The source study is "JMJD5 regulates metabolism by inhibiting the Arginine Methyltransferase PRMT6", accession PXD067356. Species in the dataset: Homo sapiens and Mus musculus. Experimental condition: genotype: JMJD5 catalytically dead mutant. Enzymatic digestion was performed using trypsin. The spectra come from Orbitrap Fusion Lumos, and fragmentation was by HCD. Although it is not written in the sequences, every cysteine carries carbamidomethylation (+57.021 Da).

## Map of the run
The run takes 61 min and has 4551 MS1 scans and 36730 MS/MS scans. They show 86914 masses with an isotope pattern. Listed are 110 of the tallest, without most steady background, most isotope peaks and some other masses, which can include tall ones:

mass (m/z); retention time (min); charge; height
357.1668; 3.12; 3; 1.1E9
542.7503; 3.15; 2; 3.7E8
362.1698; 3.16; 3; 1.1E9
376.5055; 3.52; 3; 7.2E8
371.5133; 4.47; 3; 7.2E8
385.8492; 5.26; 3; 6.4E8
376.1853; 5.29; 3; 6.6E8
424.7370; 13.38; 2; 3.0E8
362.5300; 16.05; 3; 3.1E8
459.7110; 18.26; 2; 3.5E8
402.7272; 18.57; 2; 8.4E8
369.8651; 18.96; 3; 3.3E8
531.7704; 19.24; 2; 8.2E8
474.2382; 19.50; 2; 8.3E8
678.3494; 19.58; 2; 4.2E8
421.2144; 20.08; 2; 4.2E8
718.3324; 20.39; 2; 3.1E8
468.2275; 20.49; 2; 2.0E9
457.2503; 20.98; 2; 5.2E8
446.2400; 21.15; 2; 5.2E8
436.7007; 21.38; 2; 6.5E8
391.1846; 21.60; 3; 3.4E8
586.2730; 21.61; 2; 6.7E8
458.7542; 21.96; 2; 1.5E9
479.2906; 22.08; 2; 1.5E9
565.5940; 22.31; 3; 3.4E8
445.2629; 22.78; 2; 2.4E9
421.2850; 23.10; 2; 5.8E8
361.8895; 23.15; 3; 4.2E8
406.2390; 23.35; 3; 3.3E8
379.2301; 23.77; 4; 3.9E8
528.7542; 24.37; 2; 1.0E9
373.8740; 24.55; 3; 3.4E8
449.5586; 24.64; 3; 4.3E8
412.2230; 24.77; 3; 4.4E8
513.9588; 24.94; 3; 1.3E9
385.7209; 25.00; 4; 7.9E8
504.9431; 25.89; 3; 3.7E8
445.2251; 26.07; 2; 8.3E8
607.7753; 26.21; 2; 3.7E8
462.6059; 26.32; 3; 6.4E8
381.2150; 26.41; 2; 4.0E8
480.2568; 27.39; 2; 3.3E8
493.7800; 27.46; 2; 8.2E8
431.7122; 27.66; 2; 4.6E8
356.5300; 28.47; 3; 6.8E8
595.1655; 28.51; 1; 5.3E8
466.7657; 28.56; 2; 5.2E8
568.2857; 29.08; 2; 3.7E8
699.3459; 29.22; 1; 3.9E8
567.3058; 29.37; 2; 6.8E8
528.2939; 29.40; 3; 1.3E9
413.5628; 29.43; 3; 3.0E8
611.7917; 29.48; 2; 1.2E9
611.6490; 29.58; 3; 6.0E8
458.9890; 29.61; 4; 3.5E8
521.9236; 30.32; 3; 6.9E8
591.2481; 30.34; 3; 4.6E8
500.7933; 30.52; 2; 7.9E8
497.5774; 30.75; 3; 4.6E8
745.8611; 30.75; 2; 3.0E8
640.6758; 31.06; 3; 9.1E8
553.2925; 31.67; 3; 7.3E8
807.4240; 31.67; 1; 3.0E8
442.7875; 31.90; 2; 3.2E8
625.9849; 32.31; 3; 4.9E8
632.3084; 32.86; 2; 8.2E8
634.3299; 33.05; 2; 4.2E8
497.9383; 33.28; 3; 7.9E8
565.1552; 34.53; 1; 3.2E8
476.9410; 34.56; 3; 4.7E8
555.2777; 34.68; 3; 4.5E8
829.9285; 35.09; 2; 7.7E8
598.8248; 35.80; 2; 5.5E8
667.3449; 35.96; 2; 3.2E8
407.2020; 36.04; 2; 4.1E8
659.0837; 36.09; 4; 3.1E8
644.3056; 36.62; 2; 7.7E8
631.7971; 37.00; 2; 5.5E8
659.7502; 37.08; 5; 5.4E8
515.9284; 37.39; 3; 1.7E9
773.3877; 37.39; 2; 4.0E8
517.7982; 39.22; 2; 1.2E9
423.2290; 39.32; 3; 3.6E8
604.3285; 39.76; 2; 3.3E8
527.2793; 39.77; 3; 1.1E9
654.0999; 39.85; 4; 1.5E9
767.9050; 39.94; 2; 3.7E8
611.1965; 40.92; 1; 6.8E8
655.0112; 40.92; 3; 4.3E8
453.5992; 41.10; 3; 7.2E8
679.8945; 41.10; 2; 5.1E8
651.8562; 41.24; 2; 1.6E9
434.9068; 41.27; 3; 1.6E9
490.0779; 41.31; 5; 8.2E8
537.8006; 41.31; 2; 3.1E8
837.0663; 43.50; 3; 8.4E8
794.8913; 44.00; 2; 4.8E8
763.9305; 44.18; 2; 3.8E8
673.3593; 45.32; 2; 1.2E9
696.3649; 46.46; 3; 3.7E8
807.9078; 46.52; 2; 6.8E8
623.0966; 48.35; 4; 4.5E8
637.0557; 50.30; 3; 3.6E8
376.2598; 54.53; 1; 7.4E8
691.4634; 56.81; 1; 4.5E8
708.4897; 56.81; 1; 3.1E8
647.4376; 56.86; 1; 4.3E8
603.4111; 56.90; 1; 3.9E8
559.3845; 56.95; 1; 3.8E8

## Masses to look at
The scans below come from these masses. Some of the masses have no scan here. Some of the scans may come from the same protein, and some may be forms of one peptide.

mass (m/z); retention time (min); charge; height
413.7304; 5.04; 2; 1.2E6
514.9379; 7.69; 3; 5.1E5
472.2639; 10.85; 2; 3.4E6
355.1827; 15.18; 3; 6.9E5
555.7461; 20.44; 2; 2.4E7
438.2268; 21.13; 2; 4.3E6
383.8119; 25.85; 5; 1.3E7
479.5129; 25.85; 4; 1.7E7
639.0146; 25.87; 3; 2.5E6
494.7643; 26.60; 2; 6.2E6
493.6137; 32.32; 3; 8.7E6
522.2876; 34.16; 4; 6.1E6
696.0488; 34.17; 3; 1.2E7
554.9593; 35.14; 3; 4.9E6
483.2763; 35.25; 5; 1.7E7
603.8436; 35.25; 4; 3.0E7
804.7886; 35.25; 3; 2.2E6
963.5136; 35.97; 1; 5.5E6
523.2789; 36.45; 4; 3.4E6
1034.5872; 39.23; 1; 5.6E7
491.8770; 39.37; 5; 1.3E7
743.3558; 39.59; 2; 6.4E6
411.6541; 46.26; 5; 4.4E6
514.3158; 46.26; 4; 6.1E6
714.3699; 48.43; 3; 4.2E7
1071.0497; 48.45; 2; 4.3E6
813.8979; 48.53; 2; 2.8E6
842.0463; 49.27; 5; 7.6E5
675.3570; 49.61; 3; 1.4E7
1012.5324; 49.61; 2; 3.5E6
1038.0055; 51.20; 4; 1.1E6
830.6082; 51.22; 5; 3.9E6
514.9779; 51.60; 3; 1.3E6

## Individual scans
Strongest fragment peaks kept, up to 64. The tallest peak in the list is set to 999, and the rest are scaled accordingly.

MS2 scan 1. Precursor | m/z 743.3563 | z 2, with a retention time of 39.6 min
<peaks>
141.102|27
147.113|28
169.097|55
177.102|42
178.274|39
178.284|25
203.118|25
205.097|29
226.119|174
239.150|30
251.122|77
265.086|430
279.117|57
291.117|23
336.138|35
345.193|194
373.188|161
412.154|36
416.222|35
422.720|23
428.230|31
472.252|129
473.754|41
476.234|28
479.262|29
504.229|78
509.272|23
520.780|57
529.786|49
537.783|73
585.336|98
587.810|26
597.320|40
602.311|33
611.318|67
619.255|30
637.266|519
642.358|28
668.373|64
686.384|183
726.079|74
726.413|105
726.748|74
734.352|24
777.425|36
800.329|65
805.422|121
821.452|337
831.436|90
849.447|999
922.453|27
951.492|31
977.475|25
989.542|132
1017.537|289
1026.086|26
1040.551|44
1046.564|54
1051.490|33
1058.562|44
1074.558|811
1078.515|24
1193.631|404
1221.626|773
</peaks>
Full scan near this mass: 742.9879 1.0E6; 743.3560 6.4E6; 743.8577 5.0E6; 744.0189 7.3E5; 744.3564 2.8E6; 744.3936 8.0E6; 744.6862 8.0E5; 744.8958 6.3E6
Fragment ions: y(2) 265.086, y(3) 412.154, y(6) 637.266, y(7) 800.329, b(4) 472.252, b(5) 585.336, b(6) 686.384, b(7) 849.447, b(8)++ 473.754, b(9) 1017.537, b(9)++ 509.272, b(10) 1074.558, b(10)++ 537.783, b(11) 1221.626, b(11)++ 611.318, y(6)-H2O 619.255, b(2)-NH3 239.150, b(6)-H2O 668.373, b(7)-H2O 831.436, b(7)-H2O++ 416.222, b(11)-H2O++ 602.311, a(7) 821.452, a(9) 989.542, a(10) 1046.564, a(11) 1193.631, prec-H2O++ 734.352, int PA-CO 141.102, int PA 169.097, int GF-CO 177.102, int GF 205.097, int PAG 226.119, int FM-CO 251.122, int FM 279.117, int GFM 336.138, int PAGF 373.188, int PAGFM 504.229
Top hit: VRTDITYPAGFMD, probability 0.99
Source protein: Small ribosomal subunit protein eS4, X isoform (RPS4X, P62701)

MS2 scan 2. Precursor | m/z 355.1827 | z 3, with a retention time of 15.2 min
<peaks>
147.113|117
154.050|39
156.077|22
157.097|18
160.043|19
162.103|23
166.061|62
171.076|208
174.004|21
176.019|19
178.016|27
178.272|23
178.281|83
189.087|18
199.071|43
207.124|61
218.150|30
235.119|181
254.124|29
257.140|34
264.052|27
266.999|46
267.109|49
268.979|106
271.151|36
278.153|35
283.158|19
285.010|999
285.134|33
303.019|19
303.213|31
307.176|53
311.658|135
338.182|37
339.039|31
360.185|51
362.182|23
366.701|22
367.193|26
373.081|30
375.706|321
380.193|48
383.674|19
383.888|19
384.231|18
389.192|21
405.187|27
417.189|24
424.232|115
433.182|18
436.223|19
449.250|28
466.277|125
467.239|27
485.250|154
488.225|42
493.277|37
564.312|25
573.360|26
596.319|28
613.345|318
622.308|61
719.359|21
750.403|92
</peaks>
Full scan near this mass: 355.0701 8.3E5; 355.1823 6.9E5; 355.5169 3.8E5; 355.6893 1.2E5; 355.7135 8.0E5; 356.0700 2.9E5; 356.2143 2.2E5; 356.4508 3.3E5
Fragment ions: y(1) 147.113, y(2) 303.213, y(3) 466.277, y(4) 613.345, y(4)++ 307.176, y(5) 750.403, y(5)++ 375.706, y(6)++ 424.232, y(6)+++ 283.158, y(3)-NH3 449.250, y(4)-NH3 596.319, y(5)-NH3++ 367.193, b(2)-H2O 199.071, b(4)-H2O 433.182, a(2) 189.087, int FYR 467.239
Top hit: ESPHFYRK, probability 0.99
Source protein: Junctophilin-1 (JPH1, Q9HDC5)

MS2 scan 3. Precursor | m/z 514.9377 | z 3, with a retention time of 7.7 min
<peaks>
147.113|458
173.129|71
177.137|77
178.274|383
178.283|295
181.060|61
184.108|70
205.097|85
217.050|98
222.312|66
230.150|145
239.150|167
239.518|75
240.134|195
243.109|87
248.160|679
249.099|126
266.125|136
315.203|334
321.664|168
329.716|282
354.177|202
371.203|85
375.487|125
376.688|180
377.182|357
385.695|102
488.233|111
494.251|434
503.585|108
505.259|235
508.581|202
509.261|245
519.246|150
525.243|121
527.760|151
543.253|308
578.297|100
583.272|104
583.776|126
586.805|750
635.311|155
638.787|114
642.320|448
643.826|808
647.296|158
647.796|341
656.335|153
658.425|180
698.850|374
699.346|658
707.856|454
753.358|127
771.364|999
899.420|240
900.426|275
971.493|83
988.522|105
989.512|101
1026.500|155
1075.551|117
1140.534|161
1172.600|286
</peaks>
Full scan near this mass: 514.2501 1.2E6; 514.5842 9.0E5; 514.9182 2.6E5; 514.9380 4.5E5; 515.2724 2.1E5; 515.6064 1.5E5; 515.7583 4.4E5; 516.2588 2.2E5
Fragment ions: y(1) 147.113, y(9) 988.522, y(10) 1075.551, y(11) 1172.600, y(11)++ 586.805, y(12)++ 643.826, y(13)++ 707.856, b(3) 371.203, b(6) 642.320, b(6)++ 321.664, b(7) 699.346, b(8)++ 385.695, b(13)++ 698.850, y(9)-NH3 971.493, y(11)-NH3++ 578.297, y(12)-NH3++ 635.311, b(2)-H2O 239.150, b(2)-NH3 240.134, b(3)-NH3 354.177, b(8)-NH3 753.358, b(8)-H2O++ 376.688, b(8)-NH3++ 377.182, prec-NH3+++ 509.261, int QN 243.109
Top hit: KQNPSSGARLNQDK, probability 0.99
Source protein: Junctophilin-1 (JPH1, Q9HDC5)
Likely interfering peptide: EERGAIDQHQETK, charge 3, m/z 514.25; its peaks: y(2) 248.160, y(4) 505.259, b(5) 543.253, b(6) 656.335, b(7) 771.364, b(8) 899.420

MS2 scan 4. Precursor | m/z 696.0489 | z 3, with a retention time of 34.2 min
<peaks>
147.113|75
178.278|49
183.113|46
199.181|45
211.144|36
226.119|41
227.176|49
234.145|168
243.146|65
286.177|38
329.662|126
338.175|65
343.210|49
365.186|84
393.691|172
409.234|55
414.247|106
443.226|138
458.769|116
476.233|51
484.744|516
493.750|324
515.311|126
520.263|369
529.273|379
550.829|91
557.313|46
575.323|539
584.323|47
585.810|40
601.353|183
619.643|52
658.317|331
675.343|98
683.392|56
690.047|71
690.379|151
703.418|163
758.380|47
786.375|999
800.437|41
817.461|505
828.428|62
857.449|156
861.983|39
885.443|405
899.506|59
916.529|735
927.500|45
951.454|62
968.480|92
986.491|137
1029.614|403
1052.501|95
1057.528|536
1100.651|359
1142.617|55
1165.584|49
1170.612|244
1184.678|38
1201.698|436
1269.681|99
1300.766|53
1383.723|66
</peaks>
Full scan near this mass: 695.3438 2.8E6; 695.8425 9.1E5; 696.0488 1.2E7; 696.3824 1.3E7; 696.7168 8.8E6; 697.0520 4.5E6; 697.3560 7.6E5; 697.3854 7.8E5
Fragment ions: y(1) 147.113, y(2) 234.145, y(3) 365.186, y(5) 575.323, y(6) 703.418, y(7) 817.461, y(7)++ 409.234, y(8) 916.529, y(8)++ 458.769, y(9) 1029.614, y(9)++ 515.311, y(10) 1100.651, y(10)++ 550.829, y(11) 1201.698, y(11)++ 601.353, y(12) 1300.766, b(3) 343.210, b(4) 414.247, b(5) 529.273, b(6) 658.317, b(6)++ 329.662, b(7) 786.375, b(7)++ 393.691, b(8) 885.443, b(8)++ 443.226, b(9) 986.491, b(9)++ 493.750, b(10) 1057.528, b(11) 1170.612, b(11)++ 585.810, b(12) 1269.681, b(13) 1383.723, y(5)-H2O 557.313, y(7)-NH3 800.437, y(8)-NH3 899.506, y(11)-NH3 1184.678, b(9)-H2O 968.480, b(9)-H2O++ 484.744, b(10)-H2O++ 520.263, a(7) 758.380, a(8) 857.449, a(11) 1142.617, prec-H2O+++ 690.047, prec-NH3+++ 690.379, int PL 211.144, int NK 243.146, int TAI 286.177
Top hit: RSVADEQVTAIVNKPLMSK, probability 0.99
Source protein: Junctophilin-1 (JPH1, Q9HDC5)

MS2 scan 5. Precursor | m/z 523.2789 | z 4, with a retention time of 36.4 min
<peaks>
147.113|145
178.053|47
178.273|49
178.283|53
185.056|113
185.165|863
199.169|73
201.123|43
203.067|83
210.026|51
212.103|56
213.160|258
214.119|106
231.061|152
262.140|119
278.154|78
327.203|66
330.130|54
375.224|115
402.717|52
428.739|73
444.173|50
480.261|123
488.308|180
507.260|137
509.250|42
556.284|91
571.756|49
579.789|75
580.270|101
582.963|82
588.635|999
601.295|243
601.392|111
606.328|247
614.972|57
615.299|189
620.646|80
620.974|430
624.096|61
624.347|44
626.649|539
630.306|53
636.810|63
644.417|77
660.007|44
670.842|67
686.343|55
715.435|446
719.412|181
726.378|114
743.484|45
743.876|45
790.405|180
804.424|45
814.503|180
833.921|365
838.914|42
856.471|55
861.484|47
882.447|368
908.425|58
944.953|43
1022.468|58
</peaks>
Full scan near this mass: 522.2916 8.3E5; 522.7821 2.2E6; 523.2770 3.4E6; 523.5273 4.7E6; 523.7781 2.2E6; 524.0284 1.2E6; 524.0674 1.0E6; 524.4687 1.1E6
Fragment ions: y(1) 147.113, y(2) 278.154, y(4) 507.260, y(5) 606.328, y(6) 719.412, y(7) 856.471, y(7)++ 428.739, y(11)++ 726.378, y(12)++ 790.405, y(13)++ 833.921, y(13)+++ 556.284, y(14)++ 882.447, y(14)+++ 588.635, y(15)+++ 626.649, b(2) 213.160, b(3) 327.203, b(11)++ 686.343, a(2) 185.165, int VT 201.123, int NP 212.103, int VN 214.119
Top hit: LVNPSQYRFEHLVTQMK, probability 0.99
Source protein: GTP-binding protein 2 (GTPBP2, Q9BX10)
Likely interfering peptide: DDVNILLDK, charge 2, m/z 522.78; its peaks: b(2) 231.061, y(2) 262.140, b(3) 330.130, y(3) 375.224, b(4) 444.173, y(4) 488.308, y(5) 601.392, y(6) 715.435, y(7) 814.503

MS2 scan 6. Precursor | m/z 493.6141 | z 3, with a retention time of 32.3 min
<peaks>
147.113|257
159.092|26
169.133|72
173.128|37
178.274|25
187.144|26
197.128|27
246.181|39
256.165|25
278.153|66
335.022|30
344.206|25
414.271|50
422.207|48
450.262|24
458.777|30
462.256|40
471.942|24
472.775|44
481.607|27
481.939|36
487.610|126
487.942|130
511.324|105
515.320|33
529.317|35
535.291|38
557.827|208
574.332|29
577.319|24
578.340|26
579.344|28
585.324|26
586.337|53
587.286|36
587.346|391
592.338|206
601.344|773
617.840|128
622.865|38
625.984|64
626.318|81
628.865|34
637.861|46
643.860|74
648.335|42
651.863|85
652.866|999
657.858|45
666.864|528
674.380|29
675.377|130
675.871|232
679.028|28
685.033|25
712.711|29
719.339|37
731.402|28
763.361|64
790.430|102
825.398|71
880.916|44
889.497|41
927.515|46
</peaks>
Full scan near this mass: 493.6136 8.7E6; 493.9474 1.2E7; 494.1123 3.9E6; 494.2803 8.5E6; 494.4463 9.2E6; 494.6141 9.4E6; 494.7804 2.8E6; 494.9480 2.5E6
Fragment ions: y(1) 147.113, y(2) 278.153, y(4) 422.207, y(5) 535.291, b(6)++ 344.206, b(9)++ 472.775, b(10)++ 529.317, b(11)++ 557.827, b(12)++ 601.344, b(13)++ 666.864, y(11)-NH3++ 617.840, y(12)-NH3++ 674.380, b(9)-NH3 927.515, b(12)-H2O++ 592.338, b(13)-H2O++ 657.858, prec-H2O+++ 487.610, prec-NH3+++ 487.942
Top hit: GGLFRRGSLLGSMK, probability 0.90
Source protein: Junctophilin-1 (JPH1, Q9HDC5)

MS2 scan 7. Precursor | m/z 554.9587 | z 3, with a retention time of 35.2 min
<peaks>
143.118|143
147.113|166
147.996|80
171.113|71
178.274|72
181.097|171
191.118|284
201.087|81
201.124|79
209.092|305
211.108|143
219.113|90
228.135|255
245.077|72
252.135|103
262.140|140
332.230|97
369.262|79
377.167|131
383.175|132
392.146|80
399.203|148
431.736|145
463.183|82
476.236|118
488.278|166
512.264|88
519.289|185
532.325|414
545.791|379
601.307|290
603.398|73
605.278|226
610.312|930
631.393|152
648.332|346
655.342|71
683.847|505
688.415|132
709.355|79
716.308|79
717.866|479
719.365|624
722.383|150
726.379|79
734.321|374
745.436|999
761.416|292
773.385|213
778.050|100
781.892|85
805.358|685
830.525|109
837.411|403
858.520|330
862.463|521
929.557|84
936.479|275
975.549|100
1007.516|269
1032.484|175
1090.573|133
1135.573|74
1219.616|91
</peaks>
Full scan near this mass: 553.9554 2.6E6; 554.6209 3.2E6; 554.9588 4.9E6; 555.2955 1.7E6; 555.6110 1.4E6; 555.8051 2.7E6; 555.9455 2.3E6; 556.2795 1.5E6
Fragment ions: y(1) 147.113, y(2) 262.140, y(3) 377.167, y(4) 476.236, y(5) 605.278, y(6) 734.321, y(7) 805.358, y(10) 1032.484, b(3) 369.262, b(4) 532.325, b(5) 631.393, b(6) 688.415, b(7) 745.436, b(8) 858.520, b(9) 929.557, y(6)-H2O 716.308, a(5) 603.398, a(8) 830.525, int GGL 228.135
Top hit: RVLYVGGLAEEVDDK, probability 0.90
Source protein: Peptidyl-prolyl cis-trans isomerase E (PPIE, Q9UNP9)
Likely interfering peptide: EPAFEDITLESERK, charge 3, m/z 555.28; its peaks: y(4) 519.289, y(5) 648.332, y(6) 761.416, y(7) 862.463, y(8) 975.549, y(9) 1090.573, y(10) 1219.616

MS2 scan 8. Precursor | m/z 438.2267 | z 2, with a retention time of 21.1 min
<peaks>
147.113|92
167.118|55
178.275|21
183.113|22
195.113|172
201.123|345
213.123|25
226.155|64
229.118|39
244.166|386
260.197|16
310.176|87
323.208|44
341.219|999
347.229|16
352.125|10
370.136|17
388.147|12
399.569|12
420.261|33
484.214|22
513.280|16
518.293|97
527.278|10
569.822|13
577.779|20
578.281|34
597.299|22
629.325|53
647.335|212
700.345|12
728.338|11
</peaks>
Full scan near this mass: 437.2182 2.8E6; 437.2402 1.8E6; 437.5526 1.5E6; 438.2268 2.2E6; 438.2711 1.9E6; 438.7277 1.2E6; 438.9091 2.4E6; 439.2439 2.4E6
Fragment ions: y(1) 147.113, y(2) 260.197, y(3) 347.229, y(5) 518.293, y(6) 647.335, b(2) 229.118, y(6)-H2O 629.325, a(2) 201.123, int EGNS 388.147
Top hit: DLEGNSLK, probability 0.99
Source protein: Protocadherin-19 (PCDH19, Q8TAB3)

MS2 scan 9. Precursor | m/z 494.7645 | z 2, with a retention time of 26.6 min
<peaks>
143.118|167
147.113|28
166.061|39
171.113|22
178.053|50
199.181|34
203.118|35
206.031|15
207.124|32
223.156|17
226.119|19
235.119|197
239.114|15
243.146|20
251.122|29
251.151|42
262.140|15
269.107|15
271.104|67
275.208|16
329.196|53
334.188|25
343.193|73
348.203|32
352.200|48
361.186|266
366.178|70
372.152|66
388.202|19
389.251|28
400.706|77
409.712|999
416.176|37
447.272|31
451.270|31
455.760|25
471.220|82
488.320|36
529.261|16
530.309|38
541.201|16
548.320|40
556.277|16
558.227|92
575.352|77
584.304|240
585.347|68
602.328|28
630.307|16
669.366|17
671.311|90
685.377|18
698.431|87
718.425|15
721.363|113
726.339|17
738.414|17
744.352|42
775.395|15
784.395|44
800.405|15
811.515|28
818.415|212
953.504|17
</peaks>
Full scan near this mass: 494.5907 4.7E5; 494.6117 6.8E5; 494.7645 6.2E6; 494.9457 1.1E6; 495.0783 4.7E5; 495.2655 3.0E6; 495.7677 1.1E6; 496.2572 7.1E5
Fragment ions: y(2) 271.104, y(3) 372.152, y(4) 471.220, y(5) 584.304, y(6) 721.363, y(6)++ 361.186, y(7) 818.415, y(7)++ 409.712, b(2) 171.113, b(4)++ 203.118, b(7) 718.425, y(7)-H2O 800.405, y(7)-H2O++ 400.706, a(2) 143.118, int PH-CO 207.124, int HL-CO 223.156, int PH 235.119, int TH 239.114, int HL 251.151, int IPH 348.203, int PHLV 447.272, int HLVT 451.270, int PHLVT 548.320, int PHLVTH 685.377
Top hit: GIPHLVTHD, probability 0.99
Source protein: Small ribosomal subunit protein eS4, X isoform (RPS4X, P62701) (or a close relative)

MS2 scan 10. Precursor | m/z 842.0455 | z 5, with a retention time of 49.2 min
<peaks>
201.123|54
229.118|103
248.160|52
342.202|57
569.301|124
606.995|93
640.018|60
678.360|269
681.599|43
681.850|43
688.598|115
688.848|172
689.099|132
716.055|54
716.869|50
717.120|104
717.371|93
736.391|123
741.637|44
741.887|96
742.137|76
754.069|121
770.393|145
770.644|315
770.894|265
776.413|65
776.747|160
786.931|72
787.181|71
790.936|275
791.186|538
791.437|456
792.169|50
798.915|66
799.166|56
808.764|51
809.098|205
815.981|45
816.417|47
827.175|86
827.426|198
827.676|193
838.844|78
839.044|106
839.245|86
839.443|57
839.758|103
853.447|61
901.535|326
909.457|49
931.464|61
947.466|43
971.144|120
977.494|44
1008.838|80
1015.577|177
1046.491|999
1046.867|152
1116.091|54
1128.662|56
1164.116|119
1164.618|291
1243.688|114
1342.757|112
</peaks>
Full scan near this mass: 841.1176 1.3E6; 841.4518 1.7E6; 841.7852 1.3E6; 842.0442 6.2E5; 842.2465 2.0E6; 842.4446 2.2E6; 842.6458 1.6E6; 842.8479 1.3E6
Fragment ions: y(2) 248.160, y(9) 901.535, y(10) 1015.577, y(11) 1128.662, y(12) 1243.688, y(13) 1342.757, b(9) 931.464, b(10) 1046.491, b(24)+++ 839.758
Top hit: DAREAGFALDPRQASAFRVVSNSAPHLVDINPSSGLLVTK, probability 0.60
Source protein: Protocadherin-19 (PCDH19, Q8TAB3), if the peptide is right

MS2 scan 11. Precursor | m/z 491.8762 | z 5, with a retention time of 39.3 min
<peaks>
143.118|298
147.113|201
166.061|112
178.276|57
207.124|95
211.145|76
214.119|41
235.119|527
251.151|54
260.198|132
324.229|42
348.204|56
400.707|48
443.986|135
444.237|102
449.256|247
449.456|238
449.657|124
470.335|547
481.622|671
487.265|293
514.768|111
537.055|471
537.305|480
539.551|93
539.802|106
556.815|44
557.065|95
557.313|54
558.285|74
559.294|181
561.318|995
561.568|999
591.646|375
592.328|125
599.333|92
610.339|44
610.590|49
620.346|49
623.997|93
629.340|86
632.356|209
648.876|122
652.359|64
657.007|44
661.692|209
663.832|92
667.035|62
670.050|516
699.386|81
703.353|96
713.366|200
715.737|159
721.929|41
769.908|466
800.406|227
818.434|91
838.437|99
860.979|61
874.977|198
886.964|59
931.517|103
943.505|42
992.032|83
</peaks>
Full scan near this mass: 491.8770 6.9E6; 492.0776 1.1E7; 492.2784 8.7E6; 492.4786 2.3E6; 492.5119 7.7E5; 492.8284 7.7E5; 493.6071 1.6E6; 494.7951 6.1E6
Fragment ions: y(1) 147.113, y(2) 260.198, y(4) 470.335, y(12)++ 721.929, y(12)+++ 481.622, y(15)+++ 599.333, y(16)+++ 632.356, y(17)+++ 670.050, y(18)+++ 715.737, y(19)^5 449.256, b(2) 214.119, b(5) 561.318, int PLI 324.229, int IPH 348.204, y(19)^5 isotope 449.456, y(19)^5 2nd isotope 449.657
Top hit: [Carbamyl]-GIPHLVTHDARTIRYPDPLIK, probability 0.35
Source protein: Small ribosomal subunit protein eS4, X isoform (RPS4X, P62701) (or a close relative), if the peptide is right

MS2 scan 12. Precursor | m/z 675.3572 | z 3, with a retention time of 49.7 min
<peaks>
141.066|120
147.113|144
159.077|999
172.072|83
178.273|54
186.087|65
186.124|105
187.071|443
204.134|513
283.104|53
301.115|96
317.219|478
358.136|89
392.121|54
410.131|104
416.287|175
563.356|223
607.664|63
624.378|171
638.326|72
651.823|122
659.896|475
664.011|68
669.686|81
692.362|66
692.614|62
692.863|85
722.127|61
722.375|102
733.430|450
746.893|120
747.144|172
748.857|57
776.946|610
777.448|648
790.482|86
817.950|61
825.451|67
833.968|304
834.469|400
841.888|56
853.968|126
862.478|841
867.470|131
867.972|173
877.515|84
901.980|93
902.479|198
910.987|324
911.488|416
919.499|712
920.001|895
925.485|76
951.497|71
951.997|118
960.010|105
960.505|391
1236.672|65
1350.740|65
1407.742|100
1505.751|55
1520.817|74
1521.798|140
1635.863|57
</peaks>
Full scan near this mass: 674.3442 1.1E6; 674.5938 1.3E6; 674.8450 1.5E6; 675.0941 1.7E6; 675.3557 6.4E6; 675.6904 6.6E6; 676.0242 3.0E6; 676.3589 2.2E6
Fragment ions: y(1) 147.113, y(2) 204.134, y(3) 317.219, y(4) 416.287, y(5) 563.356, y(7) 790.482, y(8) 877.515, y(11)++ 624.378, y(12)++ 659.896, y(13)++ 733.430, y(14)++ 776.946, y(15)++ 833.968, y(16)++ 862.478, y(17)++ 919.499, b(2) 187.071, b(3) 301.115, b(4) 358.136, y(2)-H2O 186.124, y(15)-NH3++ 825.451, y(16)-NH3++ 853.968, y(17)-NH3++ 910.987, b(3)-H2O 283.104, a(2) 159.077, prec-NH3+++ 669.686, int NG 172.072, int AN 186.087, y(14)++ isotope 777.448, y(15)++ isotope 834.469, y(17)-NH3++ isotope 911.488, y(17)++ isotope 920.001
Top hit: DANGNSFATRLSNIFVIGK, probability 0.99
Source protein: Small ribosomal subunit protein eS4, X isoform (RPS4X, P62701)

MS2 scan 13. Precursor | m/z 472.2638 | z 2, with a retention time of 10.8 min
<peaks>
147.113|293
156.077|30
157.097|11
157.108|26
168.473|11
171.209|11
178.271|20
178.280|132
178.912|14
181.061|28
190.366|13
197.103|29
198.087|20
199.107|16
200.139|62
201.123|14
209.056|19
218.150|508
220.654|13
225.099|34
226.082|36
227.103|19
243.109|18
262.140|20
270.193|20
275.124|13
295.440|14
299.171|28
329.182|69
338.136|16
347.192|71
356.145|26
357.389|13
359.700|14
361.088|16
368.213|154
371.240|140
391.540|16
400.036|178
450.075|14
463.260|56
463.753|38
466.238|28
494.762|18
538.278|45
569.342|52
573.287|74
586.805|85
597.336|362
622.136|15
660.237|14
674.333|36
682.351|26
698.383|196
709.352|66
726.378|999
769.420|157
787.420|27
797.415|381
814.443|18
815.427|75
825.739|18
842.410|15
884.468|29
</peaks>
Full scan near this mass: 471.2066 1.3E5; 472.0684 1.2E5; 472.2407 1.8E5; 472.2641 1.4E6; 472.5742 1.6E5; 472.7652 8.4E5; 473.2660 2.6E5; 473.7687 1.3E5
Fragment ions: y(1) 147.113, y(2) 218.150, y(3) 347.192, y(5) 573.287, y(6) 674.333, y(7) 787.420, b(2) 270.193, b(3) 371.240, b(5) 597.336, b(5)++ 299.171, b(6) 726.378, b(7) 797.415, y(2)-H2O 200.139, y(2)-NH3 201.123, y(3)-H2O 329.182, b(6)-NH3 709.352, a(5) 569.342, a(6) 698.383, a(7) 769.420, prec-H2O++ 463.260, prec-NH3++ 463.753, int TP 199.107, int PE 227.103, int PEE-H2O 338.136, int PEE 356.145
Top hit: RITPEEAK, probability 0.99
Source protein: Small ribosomal subunit protein eS4, X isoform (RPS4X, P62701)

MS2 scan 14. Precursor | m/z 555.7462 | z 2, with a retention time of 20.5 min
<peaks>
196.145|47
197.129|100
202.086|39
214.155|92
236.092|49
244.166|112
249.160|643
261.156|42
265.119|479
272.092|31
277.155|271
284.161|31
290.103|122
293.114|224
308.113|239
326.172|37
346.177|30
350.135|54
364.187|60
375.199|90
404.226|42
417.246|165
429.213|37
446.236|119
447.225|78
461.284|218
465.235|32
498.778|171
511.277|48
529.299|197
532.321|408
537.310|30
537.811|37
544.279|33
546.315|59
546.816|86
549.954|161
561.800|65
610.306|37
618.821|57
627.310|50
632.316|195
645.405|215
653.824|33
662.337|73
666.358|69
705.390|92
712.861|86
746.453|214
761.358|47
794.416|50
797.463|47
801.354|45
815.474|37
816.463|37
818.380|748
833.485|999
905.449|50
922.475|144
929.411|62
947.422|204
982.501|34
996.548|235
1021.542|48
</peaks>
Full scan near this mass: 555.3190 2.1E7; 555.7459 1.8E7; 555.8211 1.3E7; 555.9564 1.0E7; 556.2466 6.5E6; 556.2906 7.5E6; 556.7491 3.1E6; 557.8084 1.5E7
Fragment ions: y(2) 261.156, y(3) 375.199, y(4) 446.236, y(5) 632.316, y(6) 761.358, y(7) 818.380, y(8) 947.422, b(2) 293.114, b(3) 350.135, y(4)-NH3 429.213, y(7)-NH3 801.354, y(8)-H2O 929.411, a(2) 265.119
Top hit: YEGEWANNK, probability 0.99
Source protein: Junctophilin-1 (JPH1, Q9HDC5)
Likely interfering peptide: QLTSNTVQQHPSTPK, charge 3, m/z 555.96; its peaks: y(2) 244.166, y(5) 529.299, y(6) 666.358, y(7) 794.416, y(8) 922.475, y(9) 1021.542

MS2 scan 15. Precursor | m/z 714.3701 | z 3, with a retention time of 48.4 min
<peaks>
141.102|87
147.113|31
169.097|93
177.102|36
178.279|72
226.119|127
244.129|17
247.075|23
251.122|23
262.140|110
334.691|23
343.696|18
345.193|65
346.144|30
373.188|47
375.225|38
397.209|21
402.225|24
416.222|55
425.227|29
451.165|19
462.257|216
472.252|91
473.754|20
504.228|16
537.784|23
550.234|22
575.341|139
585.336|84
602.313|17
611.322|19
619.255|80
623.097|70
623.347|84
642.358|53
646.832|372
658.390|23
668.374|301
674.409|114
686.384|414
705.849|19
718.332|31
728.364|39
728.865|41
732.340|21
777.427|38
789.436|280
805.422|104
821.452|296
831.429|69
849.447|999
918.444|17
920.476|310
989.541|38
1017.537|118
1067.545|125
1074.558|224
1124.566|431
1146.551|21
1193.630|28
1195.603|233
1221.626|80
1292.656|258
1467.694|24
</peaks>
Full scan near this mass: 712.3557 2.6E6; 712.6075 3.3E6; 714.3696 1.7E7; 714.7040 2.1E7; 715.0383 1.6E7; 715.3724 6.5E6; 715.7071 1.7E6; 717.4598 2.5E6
Compared with scan 1, the neutral mass is about 655.39 Da heavier. The peaks in common include scan 1's b(6), b(7), b(8)++, b(9), b(10), b(10)++, b(11) and b(11)++. Shifted by that mass: scan 1's y(2) to 920.476 (y(8) here), y(3) to 1067.545 (y(9) here), y(6) to 1292.656 (y(12) here).
Fragment ions: y(1) 147.113, y(2) 262.140, y(3) 375.225, y(4) 462.257, y(5) 575.341, y(6) 674.409, y(7) 789.436, y(8) 920.476, y(9) 1067.545, y(10) 1124.566, y(11) 1195.603, y(12) 1292.656, y(12)++ 646.832, y(13)++ 728.364, b(4) 472.252, b(5) 585.336, b(6) 686.384, b(6)++ 343.696, b(7) 849.447, b(7)++ 425.227, b(8)++ 473.754, b(9) 1017.537, b(10) 1074.558, b(10)++ 537.784, b(11) 1221.626, b(11)++ 611.322, b(13) 1467.694, y(2)-H2O 244.129, b(6)-H2O 668.374, b(6)-H2O++ 334.691, b(7)-H2O 831.429, b(7)-H2O++ 416.222, b(11)-H2O++ 602.313, a(6) 658.390, a(7) 821.452, a(9) 989.541, a(11) 1193.630, int PA-CO 141.102, int PA 169.097, int PAG 226.119, int MD 247.075, int MDV 346.144, int PAGF 373.188, int GFMD 451.165, int PAGFM 504.228, int PAGFMD 619.255, y(13)++ isotope 728.865
Top hit: VRTDITYPAGFMDVISIDK, probability 0.99
Source protein: Small ribosomal subunit protein eS4, X isoform (RPS4X, P62701)

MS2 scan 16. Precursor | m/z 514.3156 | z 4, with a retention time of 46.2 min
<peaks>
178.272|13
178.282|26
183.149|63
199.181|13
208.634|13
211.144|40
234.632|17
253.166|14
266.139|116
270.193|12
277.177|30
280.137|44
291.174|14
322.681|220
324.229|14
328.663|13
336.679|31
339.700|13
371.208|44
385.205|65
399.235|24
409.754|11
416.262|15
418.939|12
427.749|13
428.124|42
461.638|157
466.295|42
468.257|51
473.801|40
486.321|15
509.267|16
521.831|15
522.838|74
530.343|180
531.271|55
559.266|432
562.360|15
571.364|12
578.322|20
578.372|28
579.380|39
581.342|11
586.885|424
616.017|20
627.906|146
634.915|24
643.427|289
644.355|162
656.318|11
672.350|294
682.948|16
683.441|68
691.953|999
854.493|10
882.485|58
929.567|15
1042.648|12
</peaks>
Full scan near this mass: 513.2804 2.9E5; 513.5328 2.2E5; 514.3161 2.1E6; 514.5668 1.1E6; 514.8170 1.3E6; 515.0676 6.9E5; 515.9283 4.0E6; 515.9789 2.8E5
Fragment ions: y(4) 530.343, y(7)++ 473.801, y(9)++ 586.885, y(10)++ 643.427, y(11)++ 691.953, y(11)+++ 461.638, b(2) 270.193, b(3) 399.235, b(4) 559.266, b(4)++ 280.137, b(5) 672.350, b(5)++ 336.679, b(6)++ 385.205, b(7) 882.485, y(7)-NH3 929.567, y(8)-NH3 1042.648, y(8)-NH3++ 521.831, y(9)-NH3++ 578.372, y(10)-NH3++ 634.915, y(11)-NH3++ 683.441, b(2)-NH3 253.166, a(4) 531.271, a(5) 644.355, a(7) 854.493, int LP-CO 183.149, int LP 211.144, int LPL 324.229
Top hit: LRECLPLIIFLRNRLK, probability 0.99
Source protein: Small ribosomal subunit protein eS4, X isoform (RPS4X, P62701)

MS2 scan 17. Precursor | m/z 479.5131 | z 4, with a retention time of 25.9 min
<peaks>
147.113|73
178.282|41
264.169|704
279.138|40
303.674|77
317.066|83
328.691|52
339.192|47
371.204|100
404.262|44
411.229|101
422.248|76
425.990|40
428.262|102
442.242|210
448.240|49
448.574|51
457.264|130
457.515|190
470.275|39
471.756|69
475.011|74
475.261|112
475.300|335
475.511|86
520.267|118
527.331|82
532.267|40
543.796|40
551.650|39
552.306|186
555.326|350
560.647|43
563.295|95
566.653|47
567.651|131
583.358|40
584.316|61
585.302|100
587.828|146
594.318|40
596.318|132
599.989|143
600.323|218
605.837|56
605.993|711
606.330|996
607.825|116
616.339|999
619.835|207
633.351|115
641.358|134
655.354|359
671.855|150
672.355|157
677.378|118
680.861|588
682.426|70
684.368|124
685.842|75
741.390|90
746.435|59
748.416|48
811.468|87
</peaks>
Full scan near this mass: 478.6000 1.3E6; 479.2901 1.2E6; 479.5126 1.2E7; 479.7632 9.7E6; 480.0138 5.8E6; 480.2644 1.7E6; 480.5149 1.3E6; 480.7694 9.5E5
Fragment ions: y(1) 147.113, y(3) 404.262, y(4) 475.300, y(5)++ 303.674, y(6) 677.378, y(6)++ 339.192, y(7) 748.416, y(10)++ 552.306, y(11)++ 587.828, y(12)++ 616.339, y(12)+++ 411.229, y(13)++ 680.861, y(16)+++ 567.651, y(16)++++ 425.990, y(17)+++ 605.993, b(3) 371.204, b(4) 442.242, b(5) 555.326, b(6) 684.368, b(7) 741.390, b(11)++ 584.316, b(12)++ 619.835, b(13)++ 655.354, y(10)-NH3++ 543.796, y(12)-NH3++ 607.825, y(13)-H2O++ 671.855, a(5) 527.331, prec-H2O++++ 475.011, prec-NH3++++ 475.261, int RAIE 470.275, prec-NH3++++ isotope 475.511, y(17)+++ isotope 606.330, y(13)-H2O++ isotope 672.355
Top hit: VDRAIEGAQRAAAMARTK, probability 0.99
Source protein: Junctophilin-1 (JPH1, Q9HDC5)

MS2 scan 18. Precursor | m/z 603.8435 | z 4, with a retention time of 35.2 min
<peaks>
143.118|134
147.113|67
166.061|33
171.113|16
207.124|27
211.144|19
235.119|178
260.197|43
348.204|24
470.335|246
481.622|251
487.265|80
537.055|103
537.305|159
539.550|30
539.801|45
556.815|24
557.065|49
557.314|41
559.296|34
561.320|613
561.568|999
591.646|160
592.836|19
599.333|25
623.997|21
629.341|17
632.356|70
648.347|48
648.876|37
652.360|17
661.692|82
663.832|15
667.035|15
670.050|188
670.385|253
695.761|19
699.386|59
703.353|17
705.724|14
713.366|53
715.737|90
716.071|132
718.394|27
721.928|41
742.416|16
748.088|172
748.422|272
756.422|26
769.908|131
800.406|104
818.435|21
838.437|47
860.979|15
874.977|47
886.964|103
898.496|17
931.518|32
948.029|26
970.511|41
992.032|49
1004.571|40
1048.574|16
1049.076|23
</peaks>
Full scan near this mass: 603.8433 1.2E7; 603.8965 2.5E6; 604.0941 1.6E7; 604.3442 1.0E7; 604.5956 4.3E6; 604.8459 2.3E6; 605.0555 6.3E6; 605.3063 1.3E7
Fragment ions: y(1) 147.113, y(2) 260.197, y(4) 470.335, y(12)++ 721.928, y(12)+++ 481.622, y(15)++ 898.496, y(16)++ 948.029, y(16)+++ 632.356, y(17)++ 1004.571, y(17)+++ 670.050, y(18)+++ 715.737, y(18)++++ 537.055, y(19)+++ 748.088, y(19)++++ 561.320, b(2) 171.113, b(9) 970.511, b(11)++ 599.333, b(17)+++ 648.347, b(19)+++ 718.394, a(2) 143.118, int IPH 348.204, y(18)++++ isotope 537.305, y(19)++++ isotope 561.568, y(17)+++ isotope 670.385, y(18)+++ isotope 716.071, y(19)+++ isotope 748.422
Top hit: GIPHLVTHDARTIRYPDPLIK, probability 0.99
Source protein: Small ribosomal subunit protein eS4, X isoform (RPS4X, P62701) (or a close relative)

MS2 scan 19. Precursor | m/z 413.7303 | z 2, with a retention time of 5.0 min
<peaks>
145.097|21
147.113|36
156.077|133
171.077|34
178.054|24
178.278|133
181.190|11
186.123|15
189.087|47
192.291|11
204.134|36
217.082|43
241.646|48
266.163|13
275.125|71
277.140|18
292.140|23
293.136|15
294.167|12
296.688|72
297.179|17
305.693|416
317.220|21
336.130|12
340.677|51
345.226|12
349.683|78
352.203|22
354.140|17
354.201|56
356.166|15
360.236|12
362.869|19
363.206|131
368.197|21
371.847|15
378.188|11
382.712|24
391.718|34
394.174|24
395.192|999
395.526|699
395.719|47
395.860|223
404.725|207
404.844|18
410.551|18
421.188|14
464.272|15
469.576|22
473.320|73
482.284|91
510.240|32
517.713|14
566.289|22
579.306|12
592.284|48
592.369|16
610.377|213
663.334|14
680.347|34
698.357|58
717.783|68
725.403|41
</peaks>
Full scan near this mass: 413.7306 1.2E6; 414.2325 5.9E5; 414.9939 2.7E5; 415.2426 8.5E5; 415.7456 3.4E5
Fragment ions: y(1) 147.113, y(2) 204.134, y(3) 317.220, y(4) 473.320, y(5) 610.377, y(5)++ 305.693, y(6) 725.403, y(6)++ 363.206, b(2) 217.082, b(3) 354.140, b(4) 510.240, b(6) 680.347, b(6)++ 340.677, y(2)-H2O 186.123, y(5)-NH3++ 297.179, y(6)-H2O++ 354.201, b(3)-H2O 336.130, a(2) 189.087, prec-H2O++ 404.725, int HRLG 464.272
Top hit: TDHRLGK, probability 0.99
Source protein: RNA transcription, translation and transport factor protein (RTRAF, Q9Y224)

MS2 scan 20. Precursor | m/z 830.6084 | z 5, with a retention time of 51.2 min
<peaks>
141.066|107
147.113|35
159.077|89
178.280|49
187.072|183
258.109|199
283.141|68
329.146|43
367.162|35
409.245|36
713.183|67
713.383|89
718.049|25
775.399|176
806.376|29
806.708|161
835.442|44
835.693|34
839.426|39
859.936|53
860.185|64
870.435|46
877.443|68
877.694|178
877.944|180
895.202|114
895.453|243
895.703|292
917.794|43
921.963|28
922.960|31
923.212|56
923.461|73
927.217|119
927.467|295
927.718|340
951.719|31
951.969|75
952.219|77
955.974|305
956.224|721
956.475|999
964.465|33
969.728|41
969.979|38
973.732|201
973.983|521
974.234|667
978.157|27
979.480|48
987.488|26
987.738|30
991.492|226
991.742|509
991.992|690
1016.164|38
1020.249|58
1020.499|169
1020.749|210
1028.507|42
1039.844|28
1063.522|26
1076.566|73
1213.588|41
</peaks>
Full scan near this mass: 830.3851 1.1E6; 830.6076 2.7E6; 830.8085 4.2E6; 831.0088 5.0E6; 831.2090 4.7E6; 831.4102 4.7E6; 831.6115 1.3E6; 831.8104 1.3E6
Fragment ions: y(1) 147.113, y(3) 409.245, y(7) 775.399, y(10) 1213.588, y(16)++ 955.974, y(17)++ 991.492, b(2) 187.072, b(3) 258.109, b(4) 329.146, b(28)+++ 979.480, b(29)+++ 1028.507, a(2) 159.077
Top hit: ADAADQAALAARQECDIARAVARELSPDFYQPGPDYVK, probability 0.90
Source protein: Junctophilin-1 (JPH1, Q9HDC5)

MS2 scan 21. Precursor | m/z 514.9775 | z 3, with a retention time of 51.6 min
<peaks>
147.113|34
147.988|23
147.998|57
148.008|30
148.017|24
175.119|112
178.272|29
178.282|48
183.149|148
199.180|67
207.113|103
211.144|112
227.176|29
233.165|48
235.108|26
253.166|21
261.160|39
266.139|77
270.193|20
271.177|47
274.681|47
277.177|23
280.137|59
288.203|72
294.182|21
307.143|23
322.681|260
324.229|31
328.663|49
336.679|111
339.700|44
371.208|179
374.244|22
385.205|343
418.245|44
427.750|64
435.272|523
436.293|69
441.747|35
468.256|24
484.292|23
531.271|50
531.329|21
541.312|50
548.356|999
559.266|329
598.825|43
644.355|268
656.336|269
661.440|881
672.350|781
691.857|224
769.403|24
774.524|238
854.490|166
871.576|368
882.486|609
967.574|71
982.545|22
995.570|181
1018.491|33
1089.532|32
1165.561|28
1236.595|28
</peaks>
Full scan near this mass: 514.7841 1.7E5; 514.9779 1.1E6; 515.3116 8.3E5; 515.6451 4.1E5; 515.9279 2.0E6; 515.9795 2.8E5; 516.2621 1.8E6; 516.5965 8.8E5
Relative to scan 16, this peptide measures about 511.32 Da lighter. Recurring here: that scan's b(2), b(4), b(4)++, b(5), b(5)++, b(6)++ and b(7). Shifted by that mass, divided by the ion's charge: scan 16's y(11)++ to 436.293 (y(7)++ here).
Fragment ions: y(1) 175.119, y(2) 288.203, y(3) 435.272, y(4) 548.356, y(4)++ 274.681, y(5) 661.440, y(6) 774.524, y(7) 871.576, y(7)++ 436.293, b(2) 270.193, b(4) 559.266, b(4)++ 280.137, b(5) 672.350, b(5)++ 336.679, b(6) 769.403, b(6)++ 385.205, b(7) 882.486, b(7)++ 441.747, b(8) 995.570, y(2)-NH3 271.177, y(3)-NH3 418.245, y(4)-NH3 531.329, b(2)-NH3 253.166, a(4) 531.271, a(5) 644.355, a(7) 854.490, a(8) 967.574, int LP-CO 183.149, int LI-CO 199.180, int LP 211.144, int LI 227.176, int IF-CO 233.165, int IF 261.160, int LPL 324.229, int IIF 374.244
Top hit: LRECLPLIIFLR, probability 0.99
Source protein: Small ribosomal subunit protein eS4, X isoform (RPS4X, P62701)

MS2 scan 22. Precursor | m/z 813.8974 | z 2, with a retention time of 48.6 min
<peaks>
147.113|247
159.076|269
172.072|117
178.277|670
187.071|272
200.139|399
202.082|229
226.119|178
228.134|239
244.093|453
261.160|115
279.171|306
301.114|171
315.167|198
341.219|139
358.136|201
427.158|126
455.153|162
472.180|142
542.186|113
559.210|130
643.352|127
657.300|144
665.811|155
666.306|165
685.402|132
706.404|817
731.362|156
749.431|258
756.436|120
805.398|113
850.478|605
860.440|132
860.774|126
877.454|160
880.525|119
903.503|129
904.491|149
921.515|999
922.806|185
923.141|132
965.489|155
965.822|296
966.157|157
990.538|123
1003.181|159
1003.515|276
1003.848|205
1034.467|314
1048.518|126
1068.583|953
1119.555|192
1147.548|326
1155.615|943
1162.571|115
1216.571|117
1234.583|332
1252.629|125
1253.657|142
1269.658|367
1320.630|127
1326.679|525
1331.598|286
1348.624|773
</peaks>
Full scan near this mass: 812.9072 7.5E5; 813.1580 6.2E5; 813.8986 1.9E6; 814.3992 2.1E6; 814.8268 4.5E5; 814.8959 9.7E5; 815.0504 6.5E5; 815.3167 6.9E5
Compared with scan 12, this peptide measures about 397.27 Da lighter. Recurring here: that scan's b(2), b(3) and b(4).
Fragment ions: y(2) 279.171, y(6) 749.431, y(7) 850.478, y(8) 921.515, y(9) 1068.583, y(10) 1155.615, y(11) 1269.658, y(12) 1326.679, b(2) 187.071, b(3) 301.114, b(4) 358.136, b(5) 472.180, b(6) 559.210, b(10) 1034.467, b(11) 1147.548, b(12) 1234.583, b(13) 1348.624, b(14)++ 731.362, y(2)-H2O 261.160, y(8)-H2O 903.503, y(8)-NH3 904.491, y(11)-NH3 1252.629, b(5)-NH3 455.153, b(6)-NH3 542.186, b(12)-H2O 1216.571, b(13)-NH3 1331.598, b(13)-H2O++ 665.811, b(13)-NH3++ 666.306, a(2) 159.076, a(11) 1119.555, a(13) 1320.630, int NG 172.072, int NI-CO 200.139, int NS 202.082, int NI 228.134, int LSN 315.167
Top hit: DANGNSFATRLSNIF, probability 0.75; DANGNSFATRISNIF, probability 0.25
The I/L forms fit the peaks equally well.
Source protein: Small ribosomal subunit protein eS4, X isoform (RPS4X, P62701) (or a close relative)

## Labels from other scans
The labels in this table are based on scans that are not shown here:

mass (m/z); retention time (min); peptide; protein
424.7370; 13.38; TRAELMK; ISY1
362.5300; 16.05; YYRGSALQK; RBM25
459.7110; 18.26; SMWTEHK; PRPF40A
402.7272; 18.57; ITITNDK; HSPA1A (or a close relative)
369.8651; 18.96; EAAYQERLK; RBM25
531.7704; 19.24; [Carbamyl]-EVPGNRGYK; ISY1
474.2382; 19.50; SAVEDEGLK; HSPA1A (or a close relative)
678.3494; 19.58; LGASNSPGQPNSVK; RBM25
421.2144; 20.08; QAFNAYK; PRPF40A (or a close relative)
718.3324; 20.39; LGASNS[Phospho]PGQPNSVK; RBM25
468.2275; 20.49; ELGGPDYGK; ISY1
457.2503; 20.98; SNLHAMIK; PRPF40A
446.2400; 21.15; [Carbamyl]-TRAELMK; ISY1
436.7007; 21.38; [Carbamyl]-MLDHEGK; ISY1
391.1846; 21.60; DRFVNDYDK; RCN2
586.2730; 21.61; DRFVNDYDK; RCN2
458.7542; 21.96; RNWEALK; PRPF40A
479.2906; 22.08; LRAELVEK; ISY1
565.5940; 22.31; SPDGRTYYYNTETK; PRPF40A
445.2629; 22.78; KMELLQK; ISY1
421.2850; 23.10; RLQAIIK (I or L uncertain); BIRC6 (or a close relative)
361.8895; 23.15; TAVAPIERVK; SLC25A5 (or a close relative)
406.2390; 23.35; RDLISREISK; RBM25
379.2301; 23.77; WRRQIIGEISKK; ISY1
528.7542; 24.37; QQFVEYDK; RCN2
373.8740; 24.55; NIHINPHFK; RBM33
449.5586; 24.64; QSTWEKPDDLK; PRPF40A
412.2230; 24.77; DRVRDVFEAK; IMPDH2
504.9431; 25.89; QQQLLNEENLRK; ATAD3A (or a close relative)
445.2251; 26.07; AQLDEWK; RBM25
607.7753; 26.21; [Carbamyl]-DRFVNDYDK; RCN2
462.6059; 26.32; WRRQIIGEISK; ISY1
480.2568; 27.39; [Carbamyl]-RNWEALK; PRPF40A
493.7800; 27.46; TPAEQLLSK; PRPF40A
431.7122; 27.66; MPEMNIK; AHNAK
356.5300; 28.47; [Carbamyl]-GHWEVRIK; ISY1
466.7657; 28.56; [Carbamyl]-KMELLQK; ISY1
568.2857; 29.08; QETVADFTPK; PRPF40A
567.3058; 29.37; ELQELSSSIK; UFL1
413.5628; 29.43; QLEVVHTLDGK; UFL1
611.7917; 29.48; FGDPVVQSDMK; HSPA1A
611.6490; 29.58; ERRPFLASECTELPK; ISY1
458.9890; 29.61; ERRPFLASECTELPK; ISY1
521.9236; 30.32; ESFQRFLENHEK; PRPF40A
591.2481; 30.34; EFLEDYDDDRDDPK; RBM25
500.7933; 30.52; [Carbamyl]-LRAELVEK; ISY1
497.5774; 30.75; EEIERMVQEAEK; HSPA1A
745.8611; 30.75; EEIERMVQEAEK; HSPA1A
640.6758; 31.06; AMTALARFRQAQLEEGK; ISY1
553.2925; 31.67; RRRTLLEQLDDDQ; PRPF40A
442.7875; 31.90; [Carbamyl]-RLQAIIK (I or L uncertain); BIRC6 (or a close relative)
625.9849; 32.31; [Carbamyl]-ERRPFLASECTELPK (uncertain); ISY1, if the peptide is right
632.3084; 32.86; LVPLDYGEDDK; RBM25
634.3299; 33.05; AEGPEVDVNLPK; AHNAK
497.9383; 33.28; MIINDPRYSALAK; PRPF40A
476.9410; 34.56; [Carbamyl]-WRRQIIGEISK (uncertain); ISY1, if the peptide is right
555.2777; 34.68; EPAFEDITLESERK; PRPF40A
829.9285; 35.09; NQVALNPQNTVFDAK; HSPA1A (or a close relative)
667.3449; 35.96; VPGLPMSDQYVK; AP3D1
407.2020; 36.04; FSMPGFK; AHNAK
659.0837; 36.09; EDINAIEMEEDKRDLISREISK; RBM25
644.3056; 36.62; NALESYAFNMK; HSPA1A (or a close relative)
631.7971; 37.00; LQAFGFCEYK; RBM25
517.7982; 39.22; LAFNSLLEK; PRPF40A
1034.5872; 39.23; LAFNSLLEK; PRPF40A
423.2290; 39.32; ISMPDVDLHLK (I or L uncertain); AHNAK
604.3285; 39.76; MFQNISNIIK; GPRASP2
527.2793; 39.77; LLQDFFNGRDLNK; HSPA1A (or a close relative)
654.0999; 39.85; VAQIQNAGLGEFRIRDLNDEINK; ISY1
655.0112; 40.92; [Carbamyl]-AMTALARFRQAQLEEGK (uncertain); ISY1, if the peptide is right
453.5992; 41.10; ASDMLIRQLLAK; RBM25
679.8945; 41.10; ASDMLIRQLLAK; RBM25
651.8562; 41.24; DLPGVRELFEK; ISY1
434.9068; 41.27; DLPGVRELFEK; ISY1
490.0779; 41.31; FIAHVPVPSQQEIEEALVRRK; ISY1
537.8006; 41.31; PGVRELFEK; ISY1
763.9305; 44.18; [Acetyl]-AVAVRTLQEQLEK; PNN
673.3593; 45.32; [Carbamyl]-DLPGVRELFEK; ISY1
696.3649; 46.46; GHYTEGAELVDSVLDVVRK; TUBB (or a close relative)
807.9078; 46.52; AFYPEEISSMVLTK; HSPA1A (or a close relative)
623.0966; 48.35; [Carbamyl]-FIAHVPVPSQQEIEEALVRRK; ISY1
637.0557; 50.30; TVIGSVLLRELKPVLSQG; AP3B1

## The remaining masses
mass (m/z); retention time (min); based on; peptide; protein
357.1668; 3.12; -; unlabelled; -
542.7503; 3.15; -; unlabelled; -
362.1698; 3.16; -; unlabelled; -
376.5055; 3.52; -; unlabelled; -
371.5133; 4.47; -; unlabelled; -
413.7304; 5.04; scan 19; TDHRLGK; RTRAF
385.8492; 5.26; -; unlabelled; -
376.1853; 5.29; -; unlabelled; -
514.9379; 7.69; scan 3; KQNPSSGARLNQDK; JPH1
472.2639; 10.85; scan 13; RITPEEAK; RPS4X
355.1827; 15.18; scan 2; ESPHFYRK; JPH1
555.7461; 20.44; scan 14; YEGEWANNK; JPH1
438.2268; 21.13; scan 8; DLEGNSLK; PCDH19
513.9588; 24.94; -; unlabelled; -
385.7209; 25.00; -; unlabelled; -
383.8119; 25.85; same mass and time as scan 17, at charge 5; VDRAIEGAQRAAAMARTK; JPH1
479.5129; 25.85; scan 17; VDRAIEGAQRAAAMARTK; JPH1
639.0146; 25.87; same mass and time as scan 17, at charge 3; VDRAIEGAQRAAAMARTK; JPH1
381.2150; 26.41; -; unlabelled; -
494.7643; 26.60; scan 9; GIPHLVTHD; RPS4X (or a close relative)
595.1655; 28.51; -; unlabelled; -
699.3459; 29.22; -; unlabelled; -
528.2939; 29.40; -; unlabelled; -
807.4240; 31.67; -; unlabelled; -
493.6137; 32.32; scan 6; GGLFRRGSLLGSMK; JPH1
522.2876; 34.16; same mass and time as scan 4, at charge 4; RSVADEQVTAIVNKPLMSK; JPH1
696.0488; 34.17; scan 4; RSVADEQVTAIVNKPLMSK; JPH1
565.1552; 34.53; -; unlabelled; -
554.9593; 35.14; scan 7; RVLYVGGLAEEVDDK; PPIE
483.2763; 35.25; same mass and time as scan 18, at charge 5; GIPHLVTHDARTIRYPDPLIK; RPS4X (or a close relative)
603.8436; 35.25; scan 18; GIPHLVTHDARTIRYPDPLIK; RPS4X (or a close relative)
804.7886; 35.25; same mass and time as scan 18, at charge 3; GIPHLVTHDARTIRYPDPLIK; RPS4X (or a close relative)
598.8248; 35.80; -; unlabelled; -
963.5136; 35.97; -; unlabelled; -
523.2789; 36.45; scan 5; LVNPSQYRFEHLVTQMK; GTPBP2
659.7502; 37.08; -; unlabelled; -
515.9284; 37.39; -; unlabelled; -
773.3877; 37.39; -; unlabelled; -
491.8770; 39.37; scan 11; [Carbamyl]-GIPHLVTHDARTIRYPDPLIK (only a guess); RPS4X (or a close relative), if the peptide is right
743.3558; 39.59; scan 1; VRTDITYPAGFMD; RPS4X
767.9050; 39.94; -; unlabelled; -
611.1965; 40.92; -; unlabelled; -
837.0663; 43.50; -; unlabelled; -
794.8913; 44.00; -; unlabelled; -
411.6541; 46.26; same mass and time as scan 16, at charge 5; LRECLPLIIFLRNRLK; RPS4X
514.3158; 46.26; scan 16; LRECLPLIIFLRNRLK; RPS4X
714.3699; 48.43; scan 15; VRTDITYPAGFMDVISIDK; RPS4X
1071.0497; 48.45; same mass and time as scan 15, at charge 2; VRTDITYPAGFMDVISIDK; RPS4X
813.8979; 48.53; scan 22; DANGNSFATRLSNIF (I or L uncertain); RPS4X (or a close relative)
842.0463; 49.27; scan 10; DAREAGFALDPRQASAFRVVSNSAPHLVDINPSSGLLVTK (uncertain); PCDH19, if the peptide is right
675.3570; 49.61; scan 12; DANGNSFATRLSNIFVIGK; RPS4X
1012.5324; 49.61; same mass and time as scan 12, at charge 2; DANGNSFATRLSNIFVIGK; RPS4X
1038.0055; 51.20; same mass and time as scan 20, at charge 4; ADAADQAALAARQECDIARAVARELSPDFYQPGPDYVK; JPH1
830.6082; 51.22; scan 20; ADAADQAALAARQECDIARAVARELSPDFYQPGPDYVK; JPH1
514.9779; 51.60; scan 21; LRECLPLIIFLR; RPS4X
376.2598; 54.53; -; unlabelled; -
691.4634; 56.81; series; likely an ethoxylated polymer, one of a series with steps of C2H4O; -
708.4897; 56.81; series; likely an ethoxylated polymer, one of a series with steps of C2H4O; -
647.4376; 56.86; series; likely an ethoxylated polymer, one of a series with steps of C2H4O; -
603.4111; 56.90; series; likely an ethoxylated polymer, one of a series with steps of C2H4O; -
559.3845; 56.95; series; likely an ethoxylated polymer, one of a series with steps of C2H4O; -

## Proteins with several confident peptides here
- Scans 1, 9, 12, 13, 15, 16, 18, 21 and 22: 9 peptides of Small ribosomal subunit protein eS4, X isoform (RPS4X, P62701). These scans cover residues 38-53, 76-94, 113-120, 135-155 and 212-230 of its 263 residues. 3 of the peptides could also come from a close relative. Scan 11 may belong here too.
- Scans 2, 3, 4, 6, 14, 17 and 20: 7 peptides of Junctophilin-1 (JPH1, Q9HDC5). These scans cover residues 209-222, 304-312, 356-373, 388-425, 451-458 and 485-517 of its 661 residues.